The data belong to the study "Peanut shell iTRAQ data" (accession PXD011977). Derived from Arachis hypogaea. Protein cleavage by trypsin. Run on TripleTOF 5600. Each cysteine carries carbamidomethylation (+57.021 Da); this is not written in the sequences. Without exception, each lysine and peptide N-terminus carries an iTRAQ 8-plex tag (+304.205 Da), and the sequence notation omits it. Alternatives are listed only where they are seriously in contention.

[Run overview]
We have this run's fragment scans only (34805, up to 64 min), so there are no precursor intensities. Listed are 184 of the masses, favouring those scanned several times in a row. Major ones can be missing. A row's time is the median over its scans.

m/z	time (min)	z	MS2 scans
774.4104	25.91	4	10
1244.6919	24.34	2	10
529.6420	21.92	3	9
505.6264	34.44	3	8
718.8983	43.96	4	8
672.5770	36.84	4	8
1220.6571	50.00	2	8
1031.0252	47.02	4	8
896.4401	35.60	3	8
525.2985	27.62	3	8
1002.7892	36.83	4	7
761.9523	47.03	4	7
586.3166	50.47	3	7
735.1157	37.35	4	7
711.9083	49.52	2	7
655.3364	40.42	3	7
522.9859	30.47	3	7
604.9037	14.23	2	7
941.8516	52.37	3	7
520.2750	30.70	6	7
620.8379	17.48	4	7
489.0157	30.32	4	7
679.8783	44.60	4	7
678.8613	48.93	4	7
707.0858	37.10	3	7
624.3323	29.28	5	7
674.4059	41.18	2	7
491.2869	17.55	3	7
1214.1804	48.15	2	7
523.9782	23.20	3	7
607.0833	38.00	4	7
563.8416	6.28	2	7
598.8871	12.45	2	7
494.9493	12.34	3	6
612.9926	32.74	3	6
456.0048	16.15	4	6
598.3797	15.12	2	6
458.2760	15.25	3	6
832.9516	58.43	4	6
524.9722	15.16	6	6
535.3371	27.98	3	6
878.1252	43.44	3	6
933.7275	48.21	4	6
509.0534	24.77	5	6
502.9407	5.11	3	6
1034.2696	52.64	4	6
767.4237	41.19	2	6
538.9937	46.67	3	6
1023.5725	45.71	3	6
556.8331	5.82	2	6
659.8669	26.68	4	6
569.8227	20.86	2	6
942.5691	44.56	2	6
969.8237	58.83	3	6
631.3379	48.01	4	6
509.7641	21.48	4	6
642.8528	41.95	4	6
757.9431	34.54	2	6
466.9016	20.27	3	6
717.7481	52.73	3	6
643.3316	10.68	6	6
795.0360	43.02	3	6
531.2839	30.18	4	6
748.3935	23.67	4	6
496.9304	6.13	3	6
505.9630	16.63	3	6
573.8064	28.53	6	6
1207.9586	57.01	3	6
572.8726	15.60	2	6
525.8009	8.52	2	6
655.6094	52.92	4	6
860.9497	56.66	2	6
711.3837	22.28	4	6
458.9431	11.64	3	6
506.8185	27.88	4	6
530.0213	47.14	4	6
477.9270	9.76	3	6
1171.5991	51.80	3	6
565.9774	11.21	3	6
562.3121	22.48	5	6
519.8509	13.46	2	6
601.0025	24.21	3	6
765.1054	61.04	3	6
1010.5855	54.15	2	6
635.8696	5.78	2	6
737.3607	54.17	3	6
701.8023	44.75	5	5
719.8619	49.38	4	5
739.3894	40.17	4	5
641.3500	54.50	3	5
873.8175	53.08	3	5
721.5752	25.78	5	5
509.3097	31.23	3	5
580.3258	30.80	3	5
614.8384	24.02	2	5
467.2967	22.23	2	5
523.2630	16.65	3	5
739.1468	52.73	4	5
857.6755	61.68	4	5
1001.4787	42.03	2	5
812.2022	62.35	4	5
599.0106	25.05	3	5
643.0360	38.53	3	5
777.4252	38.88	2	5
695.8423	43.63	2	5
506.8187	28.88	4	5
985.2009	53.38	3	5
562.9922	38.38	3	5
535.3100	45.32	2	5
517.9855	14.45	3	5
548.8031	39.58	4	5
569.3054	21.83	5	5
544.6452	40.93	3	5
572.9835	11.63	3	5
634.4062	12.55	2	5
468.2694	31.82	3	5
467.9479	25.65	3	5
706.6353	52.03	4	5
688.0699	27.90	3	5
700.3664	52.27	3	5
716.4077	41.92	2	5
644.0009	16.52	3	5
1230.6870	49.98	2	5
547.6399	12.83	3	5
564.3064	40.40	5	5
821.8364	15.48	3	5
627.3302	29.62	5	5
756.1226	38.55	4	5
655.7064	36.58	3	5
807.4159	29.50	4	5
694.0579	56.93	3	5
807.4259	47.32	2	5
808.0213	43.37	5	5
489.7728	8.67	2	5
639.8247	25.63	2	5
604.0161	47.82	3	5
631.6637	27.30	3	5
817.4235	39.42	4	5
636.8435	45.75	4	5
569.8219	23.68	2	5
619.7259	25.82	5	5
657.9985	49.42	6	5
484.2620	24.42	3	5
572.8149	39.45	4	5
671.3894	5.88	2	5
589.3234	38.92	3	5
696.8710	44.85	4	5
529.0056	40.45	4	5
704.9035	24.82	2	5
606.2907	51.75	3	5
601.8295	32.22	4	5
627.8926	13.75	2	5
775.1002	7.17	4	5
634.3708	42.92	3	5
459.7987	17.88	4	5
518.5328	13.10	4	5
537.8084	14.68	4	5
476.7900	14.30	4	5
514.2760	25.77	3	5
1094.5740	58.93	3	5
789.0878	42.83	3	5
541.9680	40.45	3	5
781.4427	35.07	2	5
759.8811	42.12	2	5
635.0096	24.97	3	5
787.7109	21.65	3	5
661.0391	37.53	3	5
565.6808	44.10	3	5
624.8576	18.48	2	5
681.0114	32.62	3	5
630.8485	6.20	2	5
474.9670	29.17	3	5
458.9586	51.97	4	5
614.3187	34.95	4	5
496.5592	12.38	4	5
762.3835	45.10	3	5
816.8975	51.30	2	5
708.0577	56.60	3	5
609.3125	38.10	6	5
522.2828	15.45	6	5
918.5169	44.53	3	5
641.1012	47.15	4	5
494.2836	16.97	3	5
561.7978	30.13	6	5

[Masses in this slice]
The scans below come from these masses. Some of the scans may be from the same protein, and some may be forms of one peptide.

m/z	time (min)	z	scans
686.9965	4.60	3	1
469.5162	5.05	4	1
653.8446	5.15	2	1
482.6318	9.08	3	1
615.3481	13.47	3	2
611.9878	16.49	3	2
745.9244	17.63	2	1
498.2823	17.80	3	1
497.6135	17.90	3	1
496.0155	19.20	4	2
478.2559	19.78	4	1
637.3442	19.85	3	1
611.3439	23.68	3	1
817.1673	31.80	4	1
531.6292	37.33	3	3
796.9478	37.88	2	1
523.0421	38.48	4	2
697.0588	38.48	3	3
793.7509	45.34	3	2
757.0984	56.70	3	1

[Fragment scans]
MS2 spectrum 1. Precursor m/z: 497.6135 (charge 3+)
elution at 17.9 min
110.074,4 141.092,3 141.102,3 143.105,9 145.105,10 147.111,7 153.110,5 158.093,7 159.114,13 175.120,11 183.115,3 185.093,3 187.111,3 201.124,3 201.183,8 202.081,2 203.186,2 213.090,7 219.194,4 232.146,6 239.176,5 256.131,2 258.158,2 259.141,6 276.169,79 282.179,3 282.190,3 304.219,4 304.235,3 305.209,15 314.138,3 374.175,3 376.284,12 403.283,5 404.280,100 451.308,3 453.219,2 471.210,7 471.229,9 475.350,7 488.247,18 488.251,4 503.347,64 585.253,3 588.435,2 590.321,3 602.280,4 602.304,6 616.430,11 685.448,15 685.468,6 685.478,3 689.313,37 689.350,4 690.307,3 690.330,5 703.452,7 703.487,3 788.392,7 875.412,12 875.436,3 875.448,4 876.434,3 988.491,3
Candidates:
#1 VVLSVSNPDTR (0.99)
Peak identities: b1 at 404.280; y2 at 276.169; b2 at 503.347; y6 at 689.313; y4 at 488.247; b4-H2O at 685.448; whole tag at 305.209; y8 at 875.412; a1 at 376.284; y1 at 175.120; b3 at 616.430; y4-NH3 at 471.229; y7 at 788.392; a2 at 475.350; b4 at 703.452; y1-NH3 at 158.093; y2-NH3 at 259.141; y5 at 602.280; y5-NH3 at 585.253; internal LS at 201.124; y9 at 988.491; a3 at 588.435; y2-H2O at 258.158; internal SN at 202.081

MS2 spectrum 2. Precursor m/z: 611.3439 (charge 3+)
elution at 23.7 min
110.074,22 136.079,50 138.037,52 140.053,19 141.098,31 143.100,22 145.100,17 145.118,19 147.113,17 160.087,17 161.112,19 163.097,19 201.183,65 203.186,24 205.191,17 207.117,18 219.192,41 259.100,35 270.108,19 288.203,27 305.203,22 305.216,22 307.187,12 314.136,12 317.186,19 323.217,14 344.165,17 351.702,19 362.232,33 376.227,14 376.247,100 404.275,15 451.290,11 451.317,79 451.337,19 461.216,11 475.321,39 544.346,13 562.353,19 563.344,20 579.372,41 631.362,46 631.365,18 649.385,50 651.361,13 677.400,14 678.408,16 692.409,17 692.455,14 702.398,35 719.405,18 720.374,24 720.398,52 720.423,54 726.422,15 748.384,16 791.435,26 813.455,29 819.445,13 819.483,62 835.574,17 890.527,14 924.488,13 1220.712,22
Candidates:
#1 AVSSAVAESFQK (0.99)
Peak identities: b1 at 376.247; y1 at 451.317; b6 at 819.483; b5 at 720.423; y11-NH3++ at 720.398; b4 at 649.385; y2 at 579.372; b2 at 475.321; whole tag at 305.216; b3 at 562.353; b4-H2O at 631.365; b7 at 890.527; b3-H2O at 544.346

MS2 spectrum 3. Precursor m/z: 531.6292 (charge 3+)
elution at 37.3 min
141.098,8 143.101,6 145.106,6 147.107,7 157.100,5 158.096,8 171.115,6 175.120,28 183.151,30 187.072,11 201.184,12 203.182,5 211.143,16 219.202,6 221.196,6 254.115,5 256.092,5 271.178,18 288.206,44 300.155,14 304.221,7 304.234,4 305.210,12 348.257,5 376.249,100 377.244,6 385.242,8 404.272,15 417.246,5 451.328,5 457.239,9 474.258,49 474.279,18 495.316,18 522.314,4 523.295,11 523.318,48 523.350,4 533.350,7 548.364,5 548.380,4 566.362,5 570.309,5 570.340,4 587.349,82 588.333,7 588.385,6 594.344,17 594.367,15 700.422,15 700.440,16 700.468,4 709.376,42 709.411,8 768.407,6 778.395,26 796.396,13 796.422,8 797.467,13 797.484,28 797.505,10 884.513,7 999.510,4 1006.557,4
Candidates:
#1 AFADSPIIGEIR (0.99)
Peak identities: b1 at 376.249; y5 at 587.349; y4 at 474.258; b2 at 523.318; y2 at 288.206; b4 at 709.376; y1 at 175.120; y7 at 797.484; b5-H2O at 778.395; y2-NH3 at 271.178; a2 at 495.316; b3 at 594.344; y6 at 700.440; internal PI at 211.143; internal IGE at 300.155; whole tag at 305.210; internal AD at 187.072; y4-NH3 at 457.239; b5 at 796.422; y8 at 884.513; a1 at 348.257; y3 at 417.246; a3 at 566.362; b7 at 1006.557

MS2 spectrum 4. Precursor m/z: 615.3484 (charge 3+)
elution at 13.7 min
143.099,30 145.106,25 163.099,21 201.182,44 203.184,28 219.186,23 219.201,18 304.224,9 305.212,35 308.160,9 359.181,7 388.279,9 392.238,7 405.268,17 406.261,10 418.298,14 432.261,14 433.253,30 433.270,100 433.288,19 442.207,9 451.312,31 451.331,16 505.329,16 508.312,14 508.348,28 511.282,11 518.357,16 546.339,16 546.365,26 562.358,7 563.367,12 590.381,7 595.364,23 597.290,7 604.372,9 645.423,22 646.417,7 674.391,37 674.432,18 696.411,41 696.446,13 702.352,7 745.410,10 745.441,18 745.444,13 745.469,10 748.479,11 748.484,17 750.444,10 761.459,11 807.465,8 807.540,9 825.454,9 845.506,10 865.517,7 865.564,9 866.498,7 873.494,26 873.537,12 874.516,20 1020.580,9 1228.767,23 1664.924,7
Candidates:
#1 QIQAQFQTSGK (0.99)
Peak identities: b1 at 433.270; y4 at 696.411; whole tag at 305.212; y1 at 451.312; y2 at 508.348; b2 at 546.365; b5 at 873.494; y3 at 595.364; a1 at 405.268; a2 at 518.357; b4 at 745.444; a5 at 845.506; b6 at 1020.580; y5-NH3 at 807.465; a3 at 646.417

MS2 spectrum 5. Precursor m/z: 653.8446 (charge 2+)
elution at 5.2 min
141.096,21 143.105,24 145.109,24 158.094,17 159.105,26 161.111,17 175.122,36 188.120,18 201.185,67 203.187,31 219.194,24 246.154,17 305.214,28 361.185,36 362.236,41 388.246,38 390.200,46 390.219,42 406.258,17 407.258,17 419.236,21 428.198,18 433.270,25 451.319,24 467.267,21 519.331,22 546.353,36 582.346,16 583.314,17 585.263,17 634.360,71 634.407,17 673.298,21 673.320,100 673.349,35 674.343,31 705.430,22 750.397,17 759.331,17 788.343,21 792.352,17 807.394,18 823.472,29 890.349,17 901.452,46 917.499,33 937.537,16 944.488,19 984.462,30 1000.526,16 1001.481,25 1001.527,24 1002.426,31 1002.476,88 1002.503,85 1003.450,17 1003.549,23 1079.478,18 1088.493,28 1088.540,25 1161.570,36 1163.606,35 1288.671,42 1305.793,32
Candidates:
#1 TIDAPDQSR (0.70)
Peak identities: y6 at 673.320; b3 at 634.360; y8 at 901.452; y3 at 390.200; y1 at 175.122; b6 at 917.499; y7 at 788.343; y1-NH3 at 158.094; b1 at 406.258; y5-NH3 at 585.263

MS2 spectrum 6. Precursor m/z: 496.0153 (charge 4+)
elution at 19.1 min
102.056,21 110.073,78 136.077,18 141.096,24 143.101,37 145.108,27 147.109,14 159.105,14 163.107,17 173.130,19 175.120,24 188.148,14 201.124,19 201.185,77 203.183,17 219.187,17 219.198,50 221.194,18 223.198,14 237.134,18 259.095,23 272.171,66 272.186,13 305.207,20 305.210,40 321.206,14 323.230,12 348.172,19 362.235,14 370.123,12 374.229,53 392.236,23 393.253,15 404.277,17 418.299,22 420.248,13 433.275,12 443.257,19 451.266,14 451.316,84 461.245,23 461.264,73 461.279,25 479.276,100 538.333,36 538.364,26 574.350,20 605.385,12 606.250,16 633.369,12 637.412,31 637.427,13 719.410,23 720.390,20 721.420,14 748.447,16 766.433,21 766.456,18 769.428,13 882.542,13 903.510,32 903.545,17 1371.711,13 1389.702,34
Candidates:
#1 SSIEEEVHEVSK (0.90)
Peak identities: b2 at 479.276; y1 at 451.316; H immonium at 110.073; b2-H2O at 461.264; whole tag at 305.210; y9 at 1389.702; y5 at 903.510; y3 at 637.412; b1 at 392.236; b3-H2O at 574.350; y5-H2O++ at 443.257; y4 at 766.456; y4-H2O at 748.447; y9-H2O at 1371.711

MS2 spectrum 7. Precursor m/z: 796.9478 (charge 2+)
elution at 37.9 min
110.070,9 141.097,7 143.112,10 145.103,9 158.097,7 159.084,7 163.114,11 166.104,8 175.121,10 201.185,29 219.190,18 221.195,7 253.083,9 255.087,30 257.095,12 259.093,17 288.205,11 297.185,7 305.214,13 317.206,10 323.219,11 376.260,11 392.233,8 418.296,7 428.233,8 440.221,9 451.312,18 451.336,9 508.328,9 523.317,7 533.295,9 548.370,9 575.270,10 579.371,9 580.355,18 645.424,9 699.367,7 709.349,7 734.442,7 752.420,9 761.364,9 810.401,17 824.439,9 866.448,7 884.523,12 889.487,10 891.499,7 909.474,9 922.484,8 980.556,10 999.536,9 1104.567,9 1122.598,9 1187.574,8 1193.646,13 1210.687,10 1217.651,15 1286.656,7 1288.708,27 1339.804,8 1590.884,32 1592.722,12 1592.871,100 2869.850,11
Same neutral mass as scan 3, in a different charge state. Recurring here: scan 3's b2, y1, y2 and y8.
Candidates:
#1 AFADSPIIGEIR (0.90)
Peak identities: y11 at 1217.651; whole tag at 305.214; y8 at 884.523; y2 at 288.205; y1 at 175.121; y9 at 999.536; b2 at 523.317

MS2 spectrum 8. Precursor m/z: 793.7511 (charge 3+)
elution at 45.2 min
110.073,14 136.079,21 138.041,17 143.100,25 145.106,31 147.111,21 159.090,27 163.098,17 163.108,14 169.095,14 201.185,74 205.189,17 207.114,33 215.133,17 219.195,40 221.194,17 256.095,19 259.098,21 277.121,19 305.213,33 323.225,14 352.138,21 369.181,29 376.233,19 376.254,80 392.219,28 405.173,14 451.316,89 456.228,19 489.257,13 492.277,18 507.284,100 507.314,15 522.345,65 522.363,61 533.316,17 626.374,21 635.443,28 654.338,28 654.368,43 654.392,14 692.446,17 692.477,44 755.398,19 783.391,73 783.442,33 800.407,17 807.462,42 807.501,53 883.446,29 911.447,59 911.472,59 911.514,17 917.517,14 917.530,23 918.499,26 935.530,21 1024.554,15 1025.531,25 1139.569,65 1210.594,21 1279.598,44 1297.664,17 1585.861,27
Candidates:
#1 AMFEQIDASFQN(+0.98)GLAK (0.85)
Peak identities: b2 at 507.284; y1 at 451.316; b1 at 376.254; b4 at 783.391; b7 at 1139.569; y2 at 522.363; b5 at 911.472; y5 at 807.501; y4 at 692.477; b3 at 654.368; whole tag at 305.213; y3 at 635.443; a3 at 626.374; b8 at 1210.594; y6 at 935.530; b9 at 1297.664; b6 at 1024.554

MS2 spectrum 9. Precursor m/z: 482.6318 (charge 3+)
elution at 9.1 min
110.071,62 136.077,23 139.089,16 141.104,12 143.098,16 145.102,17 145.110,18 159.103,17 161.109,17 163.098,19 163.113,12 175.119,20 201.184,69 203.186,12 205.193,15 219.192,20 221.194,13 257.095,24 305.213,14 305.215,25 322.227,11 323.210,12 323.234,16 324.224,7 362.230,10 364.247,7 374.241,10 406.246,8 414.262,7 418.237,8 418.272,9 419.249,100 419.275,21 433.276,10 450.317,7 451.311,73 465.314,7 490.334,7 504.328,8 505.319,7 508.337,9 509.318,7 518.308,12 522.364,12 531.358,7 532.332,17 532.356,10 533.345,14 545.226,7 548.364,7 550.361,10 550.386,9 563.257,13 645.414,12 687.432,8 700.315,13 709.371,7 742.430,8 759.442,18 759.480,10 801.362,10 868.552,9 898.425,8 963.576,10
Candidates:
#1 NLINHVK (0.85)
Peak identities: b1 at 419.249; y1 at 451.311; H immonium at 110.071; b2 at 532.332; b3 at 645.414; b4-NH3 at 742.430; y3 at 687.432

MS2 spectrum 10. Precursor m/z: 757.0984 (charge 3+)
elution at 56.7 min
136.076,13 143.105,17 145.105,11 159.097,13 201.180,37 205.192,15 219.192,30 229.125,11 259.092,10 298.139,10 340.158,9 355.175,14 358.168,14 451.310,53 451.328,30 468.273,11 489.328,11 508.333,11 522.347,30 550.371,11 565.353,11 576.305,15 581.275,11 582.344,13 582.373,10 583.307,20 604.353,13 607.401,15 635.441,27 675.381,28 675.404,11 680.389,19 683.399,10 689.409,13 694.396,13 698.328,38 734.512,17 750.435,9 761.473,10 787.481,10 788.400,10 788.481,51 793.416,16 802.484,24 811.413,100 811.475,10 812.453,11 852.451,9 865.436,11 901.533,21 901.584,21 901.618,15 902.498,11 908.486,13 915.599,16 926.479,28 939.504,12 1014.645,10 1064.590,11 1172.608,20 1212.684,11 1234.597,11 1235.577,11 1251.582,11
Candidates:
#1 ALDAIILSEIDQTMK (0.99)
Peak identities: y1 at 451.310; b5 at 788.481; y5 at 926.479; b6 at 901.584; y7-NH3++ at 576.305; y2 at 582.344; y5-H2O at 908.486; b3 at 604.353; b2 at 489.328; b4 at 675.404; b9-H2O at 1212.684; y3 at 683.399; y4 at 811.475; b7 at 1014.645

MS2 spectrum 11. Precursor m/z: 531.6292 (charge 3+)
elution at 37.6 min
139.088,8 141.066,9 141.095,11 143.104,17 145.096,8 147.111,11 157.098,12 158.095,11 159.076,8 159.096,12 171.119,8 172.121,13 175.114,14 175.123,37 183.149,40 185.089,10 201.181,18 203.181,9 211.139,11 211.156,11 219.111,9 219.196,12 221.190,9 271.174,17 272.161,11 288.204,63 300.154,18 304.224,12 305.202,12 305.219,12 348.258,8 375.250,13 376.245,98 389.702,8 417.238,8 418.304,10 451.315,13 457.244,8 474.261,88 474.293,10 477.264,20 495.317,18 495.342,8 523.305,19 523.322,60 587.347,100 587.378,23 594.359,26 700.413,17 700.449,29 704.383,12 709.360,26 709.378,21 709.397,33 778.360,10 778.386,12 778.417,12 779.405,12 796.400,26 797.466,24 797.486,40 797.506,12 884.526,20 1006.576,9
The same precursor as scan 3 and at about the same time. The peaks in common include scan 3's b4, y2, y3, y4, y5, y6, y7 and y8.
Candidates:
#1 AFADSPIIGEIR (0.99)
Peak identities: y5 at 587.347; b1 at 376.245; y4 at 474.261; y2 at 288.204; b2 at 523.322; y7 at 797.486; y6 at 700.449; b3 at 594.359; b5 at 796.400; b4 at 709.378; y8 at 884.526; a2 at 495.317; internal IGE at 300.154; y2-NH3 at 271.174; b5-H2O at 778.417; y1-NH3 at 158.095; internal FA at 219.111; a1 at 348.258; y3 at 417.238; y4-NH3 at 457.244

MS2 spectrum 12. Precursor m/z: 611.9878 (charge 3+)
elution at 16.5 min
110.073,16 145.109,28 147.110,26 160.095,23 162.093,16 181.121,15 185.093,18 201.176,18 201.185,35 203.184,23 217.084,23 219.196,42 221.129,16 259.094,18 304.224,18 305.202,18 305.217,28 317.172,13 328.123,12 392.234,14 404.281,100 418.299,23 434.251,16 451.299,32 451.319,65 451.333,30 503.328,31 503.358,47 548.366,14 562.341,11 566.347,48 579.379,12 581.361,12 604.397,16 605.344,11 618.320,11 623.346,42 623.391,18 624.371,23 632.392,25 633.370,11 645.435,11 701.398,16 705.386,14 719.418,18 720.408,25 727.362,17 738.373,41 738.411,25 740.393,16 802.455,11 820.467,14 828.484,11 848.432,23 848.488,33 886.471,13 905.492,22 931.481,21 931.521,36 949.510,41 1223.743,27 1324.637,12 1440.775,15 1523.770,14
Candidates:
#1 VVESETFDGDK (0.75)
#2 VVESTEFDGDK (0.05)
Peak identities (best match): b1 at 404.281; y1 at 451.319; y2 at 566.347; b2 at 503.358; b6 at 949.510; b6-H2O at 931.521; b3 at 632.392; b4 at 719.418; a3 at 604.397

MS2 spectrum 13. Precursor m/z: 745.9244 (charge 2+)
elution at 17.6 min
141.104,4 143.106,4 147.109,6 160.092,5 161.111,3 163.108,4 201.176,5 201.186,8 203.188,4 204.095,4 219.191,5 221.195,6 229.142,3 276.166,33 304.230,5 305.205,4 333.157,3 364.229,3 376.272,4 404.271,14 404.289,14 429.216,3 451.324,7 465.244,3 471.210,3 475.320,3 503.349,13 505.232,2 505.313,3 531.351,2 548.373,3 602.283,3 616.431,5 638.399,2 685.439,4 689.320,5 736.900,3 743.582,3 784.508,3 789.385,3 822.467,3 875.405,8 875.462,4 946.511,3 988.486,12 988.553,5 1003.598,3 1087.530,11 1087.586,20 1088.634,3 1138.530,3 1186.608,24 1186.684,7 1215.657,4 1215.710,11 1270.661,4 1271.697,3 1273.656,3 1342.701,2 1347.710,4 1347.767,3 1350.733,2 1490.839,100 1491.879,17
The same neutral mass as scan 1, at another charge and at about the same time. Shared peaks include scan 1's b1, b2, b3, y2, y5, y6, y8 and y9.
Candidates:
#1 VVLSVSNPDTR (0.99)
Peak identities: prec at 1490.839; y2 at 276.166; y10 at 1087.586; b1 at 404.289; b2 at 503.349; y9 at 988.486; b9 at 1215.710; y8 at 875.405; b3 at 616.431; y6 at 689.320; b7 at 1003.598; b5-H2O at 784.508; y8-H2O++ at 429.216; y5 at 602.283

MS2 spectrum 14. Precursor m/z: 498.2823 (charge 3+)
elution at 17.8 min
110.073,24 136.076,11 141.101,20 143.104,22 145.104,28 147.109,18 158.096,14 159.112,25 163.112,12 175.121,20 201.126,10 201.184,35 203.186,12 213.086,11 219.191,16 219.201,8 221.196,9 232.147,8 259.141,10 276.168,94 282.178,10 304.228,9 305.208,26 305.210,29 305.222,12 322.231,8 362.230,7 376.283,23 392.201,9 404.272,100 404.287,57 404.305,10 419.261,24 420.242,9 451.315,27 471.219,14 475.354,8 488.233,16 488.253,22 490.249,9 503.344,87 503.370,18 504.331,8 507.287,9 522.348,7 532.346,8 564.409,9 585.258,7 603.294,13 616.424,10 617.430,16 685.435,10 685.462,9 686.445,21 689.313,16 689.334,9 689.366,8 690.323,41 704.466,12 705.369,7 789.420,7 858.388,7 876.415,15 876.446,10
Candidates:
#1 VVLSVSNPDTR via the M+2 peak (0.75)
#2 VVLSVSN(+0.98)PDTR via the M+1 peak (0.25)
Peak identities (best match): y2 at 276.168; b2 at 503.344; b1 at 404.287; a1 at 376.283; y4 at 488.253; y1 at 175.121; b3 iso1 at 617.430; y6 at 689.313; y4-NH3 at 471.219; b3 at 616.424; y2-NH3 at 259.141; b4-H2O at 685.462; a2 at 475.354; y5-NH3 at 585.258; y8-NH3 at 858.388

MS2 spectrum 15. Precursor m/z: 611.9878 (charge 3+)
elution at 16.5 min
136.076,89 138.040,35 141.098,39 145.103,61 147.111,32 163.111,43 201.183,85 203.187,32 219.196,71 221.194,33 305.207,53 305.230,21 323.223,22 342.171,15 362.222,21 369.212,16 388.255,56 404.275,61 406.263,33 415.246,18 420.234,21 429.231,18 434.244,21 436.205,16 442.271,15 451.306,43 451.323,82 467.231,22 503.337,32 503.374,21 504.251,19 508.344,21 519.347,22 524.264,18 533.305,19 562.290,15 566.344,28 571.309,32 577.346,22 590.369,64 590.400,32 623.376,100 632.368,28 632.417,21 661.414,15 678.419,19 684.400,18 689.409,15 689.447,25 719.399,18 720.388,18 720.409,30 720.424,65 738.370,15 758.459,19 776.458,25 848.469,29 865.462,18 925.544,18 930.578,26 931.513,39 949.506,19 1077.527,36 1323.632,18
Candidates:
#1 VVESETFDGDK (0.75)
Peak identities: y3 at 623.376; y1 at 451.323; b1 at 404.275; b6-H2O at 931.513; b5 at 848.469; y2 at 566.344; b6 at 949.506; y4-H2O at 720.388

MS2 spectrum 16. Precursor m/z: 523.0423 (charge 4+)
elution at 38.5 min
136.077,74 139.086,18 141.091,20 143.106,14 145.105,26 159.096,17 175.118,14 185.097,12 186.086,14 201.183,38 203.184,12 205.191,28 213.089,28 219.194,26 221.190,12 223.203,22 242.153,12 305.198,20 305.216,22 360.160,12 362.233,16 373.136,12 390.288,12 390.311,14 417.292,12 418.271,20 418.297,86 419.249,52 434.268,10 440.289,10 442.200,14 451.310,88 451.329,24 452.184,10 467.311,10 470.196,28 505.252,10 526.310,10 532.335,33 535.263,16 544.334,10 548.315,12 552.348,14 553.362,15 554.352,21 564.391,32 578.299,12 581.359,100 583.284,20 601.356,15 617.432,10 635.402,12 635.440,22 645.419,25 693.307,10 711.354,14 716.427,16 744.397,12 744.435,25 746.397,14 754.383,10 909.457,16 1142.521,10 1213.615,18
Candidates:
#1 LYYPDEGALQALK (0.99)
Peak identities: b2 at 581.359; y1 at 451.310; b1 at 418.297; Y immonium at 136.077; y2 at 564.391; b3 at 744.435; y3 at 635.440; whole tag at 305.216; b8 at 1213.615; a3 at 716.427; a2 at 553.362; y11-NH3++ at 746.397; internal DEGA at 373.136; y3-H2O at 617.432

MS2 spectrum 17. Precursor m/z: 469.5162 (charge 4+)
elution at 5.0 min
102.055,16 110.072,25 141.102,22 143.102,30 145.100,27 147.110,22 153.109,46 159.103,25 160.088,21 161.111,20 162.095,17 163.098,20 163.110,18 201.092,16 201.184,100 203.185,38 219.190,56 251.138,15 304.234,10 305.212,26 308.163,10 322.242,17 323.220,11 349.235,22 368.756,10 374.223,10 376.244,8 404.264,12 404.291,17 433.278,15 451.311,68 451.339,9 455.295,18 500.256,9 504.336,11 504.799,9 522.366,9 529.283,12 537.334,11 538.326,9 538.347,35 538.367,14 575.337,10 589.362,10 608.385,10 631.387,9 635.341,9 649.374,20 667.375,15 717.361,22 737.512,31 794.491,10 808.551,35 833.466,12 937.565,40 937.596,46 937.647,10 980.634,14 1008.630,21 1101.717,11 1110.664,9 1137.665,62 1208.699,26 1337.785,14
Candidates:
#1 KAEAEAESK (0.90)
Peak identities: y1 at 451.311; b5 at 1137.665; b3 at 937.596; b2 at 808.551; y2 at 538.347; b1 at 737.512; whole tag at 305.212; b6 at 1208.699; b4 at 1008.630; y3-H2O at 649.374; E immonium at 102.055; a4 at 980.634

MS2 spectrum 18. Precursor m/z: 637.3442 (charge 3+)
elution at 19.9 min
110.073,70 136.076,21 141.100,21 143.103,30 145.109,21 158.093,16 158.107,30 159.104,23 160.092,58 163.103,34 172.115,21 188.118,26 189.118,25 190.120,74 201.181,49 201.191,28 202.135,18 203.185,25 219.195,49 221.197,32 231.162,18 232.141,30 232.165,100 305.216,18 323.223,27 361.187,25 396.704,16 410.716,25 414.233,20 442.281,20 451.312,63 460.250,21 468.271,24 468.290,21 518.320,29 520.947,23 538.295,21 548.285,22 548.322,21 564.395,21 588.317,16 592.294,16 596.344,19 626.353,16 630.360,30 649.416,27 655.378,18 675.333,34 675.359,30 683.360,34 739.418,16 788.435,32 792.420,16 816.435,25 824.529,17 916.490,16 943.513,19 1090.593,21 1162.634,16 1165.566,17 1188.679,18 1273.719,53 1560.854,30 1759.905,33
Candidates:
#1 YQSHFSEYIK (0.99)
Peak identities: H immonium at 110.073; y1 at 451.312; b3 at 683.360; b4++ at 410.716; b1 at 468.271; y2 at 564.395; Y immonium at 136.076; y6 at 1090.593; b2 at 596.344; y5 at 943.513; a3 at 655.378; b7-H2O at 1165.566; b7++ at 592.294

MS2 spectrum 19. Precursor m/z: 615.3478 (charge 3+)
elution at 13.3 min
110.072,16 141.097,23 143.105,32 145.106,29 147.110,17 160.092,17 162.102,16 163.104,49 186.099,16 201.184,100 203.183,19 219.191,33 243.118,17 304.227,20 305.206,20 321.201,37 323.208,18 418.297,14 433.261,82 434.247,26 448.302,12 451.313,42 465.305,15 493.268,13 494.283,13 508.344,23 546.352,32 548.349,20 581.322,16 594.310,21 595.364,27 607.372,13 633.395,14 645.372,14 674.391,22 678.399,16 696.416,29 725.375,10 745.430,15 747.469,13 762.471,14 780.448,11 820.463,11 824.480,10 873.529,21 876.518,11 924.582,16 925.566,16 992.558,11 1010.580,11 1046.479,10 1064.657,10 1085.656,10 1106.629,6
The same precursor as scan 4 and at about the same time. The peaks in common include scan 4's b1, b2, y1, y2, y3 and y4.
Candidates:
#1 QIQAQFQTSGK (0.99)
Peak identities: b1 at 433.261; y1 at 451.313; b2 at 546.352; y4 at 696.416; y3 at 595.364; y2 at 508.344; y4-H2O at 678.399; y5 at 824.480

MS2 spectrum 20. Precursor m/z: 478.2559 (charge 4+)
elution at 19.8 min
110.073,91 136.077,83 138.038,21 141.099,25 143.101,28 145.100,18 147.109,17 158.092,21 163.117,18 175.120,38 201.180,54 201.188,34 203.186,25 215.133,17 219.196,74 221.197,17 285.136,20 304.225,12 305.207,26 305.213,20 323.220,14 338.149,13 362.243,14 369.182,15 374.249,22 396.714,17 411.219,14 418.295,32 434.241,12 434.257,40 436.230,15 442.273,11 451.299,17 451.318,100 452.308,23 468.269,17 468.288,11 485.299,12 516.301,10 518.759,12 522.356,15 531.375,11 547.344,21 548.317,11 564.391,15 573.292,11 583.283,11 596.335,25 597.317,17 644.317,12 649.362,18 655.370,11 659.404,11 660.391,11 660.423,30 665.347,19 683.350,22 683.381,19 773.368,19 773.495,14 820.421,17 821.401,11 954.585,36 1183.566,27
Same neutral mass as scan 18, in a different charge state and at about the same time. Recurring here: scan 18's b1, b2, y1 and y2.
Candidates:
#1 YQSHFSEYIK (0.99)
Peak identities: y1 at 451.318; H immonium at 110.073; Y immonium at 136.077; b7 at 1183.566; b2 at 596.335; whole tag at 305.213; b3-H2O at 665.347; b1 at 468.269; b4 at 820.421; y2 at 564.391; b6-H2O++ at 518.759; b7-H2O++ at 583.283; a3 at 655.370

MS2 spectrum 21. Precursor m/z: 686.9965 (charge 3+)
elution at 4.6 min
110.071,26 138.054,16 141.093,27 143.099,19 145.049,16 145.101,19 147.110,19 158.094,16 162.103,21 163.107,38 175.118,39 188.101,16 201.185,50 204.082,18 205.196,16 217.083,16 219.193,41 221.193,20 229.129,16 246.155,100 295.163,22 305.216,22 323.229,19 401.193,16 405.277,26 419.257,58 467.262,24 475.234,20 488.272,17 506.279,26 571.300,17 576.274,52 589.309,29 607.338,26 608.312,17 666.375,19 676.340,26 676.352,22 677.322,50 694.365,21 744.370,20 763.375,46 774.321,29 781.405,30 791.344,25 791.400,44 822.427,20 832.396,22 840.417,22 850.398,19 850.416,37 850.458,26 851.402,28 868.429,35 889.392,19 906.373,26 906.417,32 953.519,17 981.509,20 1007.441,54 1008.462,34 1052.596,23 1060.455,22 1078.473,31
Candidates:
#1 NSTSSSLATDNTTNDAR (0.99)
Peak identities: y2 at 246.155; b1 at 419.257; y9 at 1007.441; y5 at 576.274; y6 at 677.322; b5-H2O at 763.375; y1 at 175.118; b6-H2O at 850.416; b6 at 868.429; y10 at 1078.473; b5 at 781.405; b6-NH3 at 851.402; b3 at 607.338; b2 at 506.279; y10-H2O at 1060.455; b4-H2O at 676.352; b4 at 694.365; y4 at 475.234; b7 at 981.509; a4 at 666.375; a7 at 953.519; b2-H2O at 488.272; y1-NH3 at 158.094; internal TD at 217.083; y2-NH3 at 229.129

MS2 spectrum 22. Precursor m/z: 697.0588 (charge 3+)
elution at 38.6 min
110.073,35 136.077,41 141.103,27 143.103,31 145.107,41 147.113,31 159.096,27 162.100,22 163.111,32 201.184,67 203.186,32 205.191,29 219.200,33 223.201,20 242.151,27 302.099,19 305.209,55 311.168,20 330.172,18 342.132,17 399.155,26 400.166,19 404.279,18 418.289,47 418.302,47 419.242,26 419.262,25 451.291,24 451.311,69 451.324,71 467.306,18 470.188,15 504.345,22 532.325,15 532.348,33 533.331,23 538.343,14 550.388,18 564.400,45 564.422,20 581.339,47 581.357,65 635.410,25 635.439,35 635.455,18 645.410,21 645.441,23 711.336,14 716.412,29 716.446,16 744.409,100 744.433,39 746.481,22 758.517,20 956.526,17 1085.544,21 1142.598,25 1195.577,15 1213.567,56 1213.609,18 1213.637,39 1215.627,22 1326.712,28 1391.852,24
Same neutral mass as scan 16, in a different charge state and at about the same time. Recurring here: that scan's b1, b2, b3, b8, y2 and y3.
Candidates:
#1 LYYPDEGALQALK (0.99)
Peak identities: y1 at 451.324; b2 at 581.357; b1 at 418.302; y2 at 564.400; Y immonium at 136.077; b3 at 744.433; y3 at 635.439; b9 at 1326.712; internal GAL at 242.151; internal PDEG at 399.155; y4-NH3 at 746.481; b6 at 1085.544; internal DEG at 302.099; b8 at 1213.609; internal PDE at 342.132; internal PDEGA at 470.188; b8-H2O at 1195.577

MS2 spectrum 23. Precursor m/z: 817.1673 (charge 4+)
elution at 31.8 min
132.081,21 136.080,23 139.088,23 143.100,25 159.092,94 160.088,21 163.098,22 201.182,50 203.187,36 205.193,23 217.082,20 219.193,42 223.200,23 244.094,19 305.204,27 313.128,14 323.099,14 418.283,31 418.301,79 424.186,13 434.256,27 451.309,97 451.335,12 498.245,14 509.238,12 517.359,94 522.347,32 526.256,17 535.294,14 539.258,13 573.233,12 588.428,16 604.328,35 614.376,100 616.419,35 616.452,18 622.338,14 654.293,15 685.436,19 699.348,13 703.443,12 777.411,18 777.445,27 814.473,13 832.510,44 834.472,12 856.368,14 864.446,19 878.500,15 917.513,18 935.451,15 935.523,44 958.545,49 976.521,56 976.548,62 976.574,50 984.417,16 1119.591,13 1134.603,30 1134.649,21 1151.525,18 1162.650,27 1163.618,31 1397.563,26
Candidates:
#1 IVVSESGWPSQGGVGASDQNAGTYYK (0.90)
Peak identities: y2 at 614.376; W immonium at 159.092; b2 at 517.359; b1 at 418.301; b7 at 976.574; b7-H2O at 958.545; b5 at 832.510; y5 at 935.523; b8 at 1162.650; y3 at 777.445; Y immonium at 136.080; a8 at 1134.649; y5-H2O at 917.513; a3 at 588.428; y4 at 878.500

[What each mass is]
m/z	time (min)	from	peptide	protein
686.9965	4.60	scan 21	NSTSSSLATDNTTNDAR	Uncharacterized protein (A0A445E2J6)
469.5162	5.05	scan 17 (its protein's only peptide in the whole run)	KAEAEAESK	Band 7 domain-containing protein (A0A445D4Q6) (rests on one peptide)
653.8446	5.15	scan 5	TIDAPDQSR (uncertain)	Enhancer of mRNA-decapping protein 4 WD40 repeat region domain-containing protein (A0A445DJA4), if the peptide is right
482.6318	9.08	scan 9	NLINHVK	a variant or close relative of glucan endo-1,3-beta-D-glucosidase (A0A445E2P7)
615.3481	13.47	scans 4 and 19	QIQAQFQTSGK	Enhancer of mRNA-decapping protein 4 WD40 repeat region domain-containing protein (A0A445DJA4)
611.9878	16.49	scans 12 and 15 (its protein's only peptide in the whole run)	VVESETFDGDK (uncertain)	GYF domain-containing protein (A0A444YSH4), if the peptide is right (rests on one peptide)
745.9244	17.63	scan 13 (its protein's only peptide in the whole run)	VVLSVSNPDTR	ERBB-3 BINDING PROTEIN 1 (A0A445AKL9) (rests on one peptide)
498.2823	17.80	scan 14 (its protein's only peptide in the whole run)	VVLSVSNPDTR via the M+2 peak (uncertain)	ERBB-3 BINDING PROTEIN 1 (A0A445AKL9) (rests on one peptide)
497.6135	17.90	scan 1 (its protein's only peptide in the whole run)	VVLSVSNPDTR	ERBB-3 BINDING PROTEIN 1 (A0A445AKL9) (rests on one peptide)
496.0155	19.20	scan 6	SSIEEEVHEVSK	Enhancer of mRNA-decapping protein 4 WD40 repeat region domain-containing protein (A0A445DJA4)
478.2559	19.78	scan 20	YQSHFSEYIK	Large ribosomal subunit protein uL18 C-terminal eukaryotes domain-containing protein (A0A445ACF8)
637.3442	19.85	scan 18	YQSHFSEYIK	Large ribosomal subunit protein uL18 C-terminal eukaryotes domain-containing protein (A0A445ACF8)
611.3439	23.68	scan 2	AVSSAVAESFQK	Enhancer of mRNA-decapping protein 4 WD40 repeat region domain-containing protein (A0A445DJA4)
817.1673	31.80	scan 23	IVVSESGWPSQGGVGASDQNAGTYYK	glucan endo-1,3-beta-D-glucosidase (A0A445E2P7)
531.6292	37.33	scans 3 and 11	AFADSPIIGEIR	Uncharacterized protein (A0A445E2J6)
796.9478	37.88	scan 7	AFADSPIIGEIR	Uncharacterized protein (A0A445E2J6)
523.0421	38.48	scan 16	LYYPDEGALQALK	glucan endo-1,3-beta-D-glucosidase (A0A445E2P7)
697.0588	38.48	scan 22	LYYPDEGALQALK	glucan endo-1,3-beta-D-glucosidase (A0A445E2P7)
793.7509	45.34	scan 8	AMFEQIDASFQN(+0.98)GLAK	Enhancer of mRNA-decapping protein 4 WD40 repeat region domain-containing protein (A0A445DJA4)
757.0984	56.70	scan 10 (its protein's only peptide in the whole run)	ALDAIILSEIDQTMK	DUF1421 domain-containing protein (A0A445D3F1) (rests on one peptide)

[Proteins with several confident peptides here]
- Scans 2, 4, 6, 8 and 19: 4 peptides of Enhancer of mRNA-decapping protein 4 WD40 repeat region domain-containing protein (Ahy_A04g021050, A0A445DJA4). These scans cover residues 962-973, 1163-1174, 1199-1209 and 1234-1249 of its 1461 residues. Scan 5 may belong here too.
- Scans 3, 7, 11 and 21: 2 peptides of Uncharacterized protein (Ahy_A03g016212, A0A445E2J6). These scans cover residues 43-59 and 414-425 of its 512 residues.
- Scans 9, 16, 22 and 23: 3 peptides of glucan endo-1,3-beta-D-glucosidase (Ahy_A03g016188, A0A445E2P7) or of its close relatives.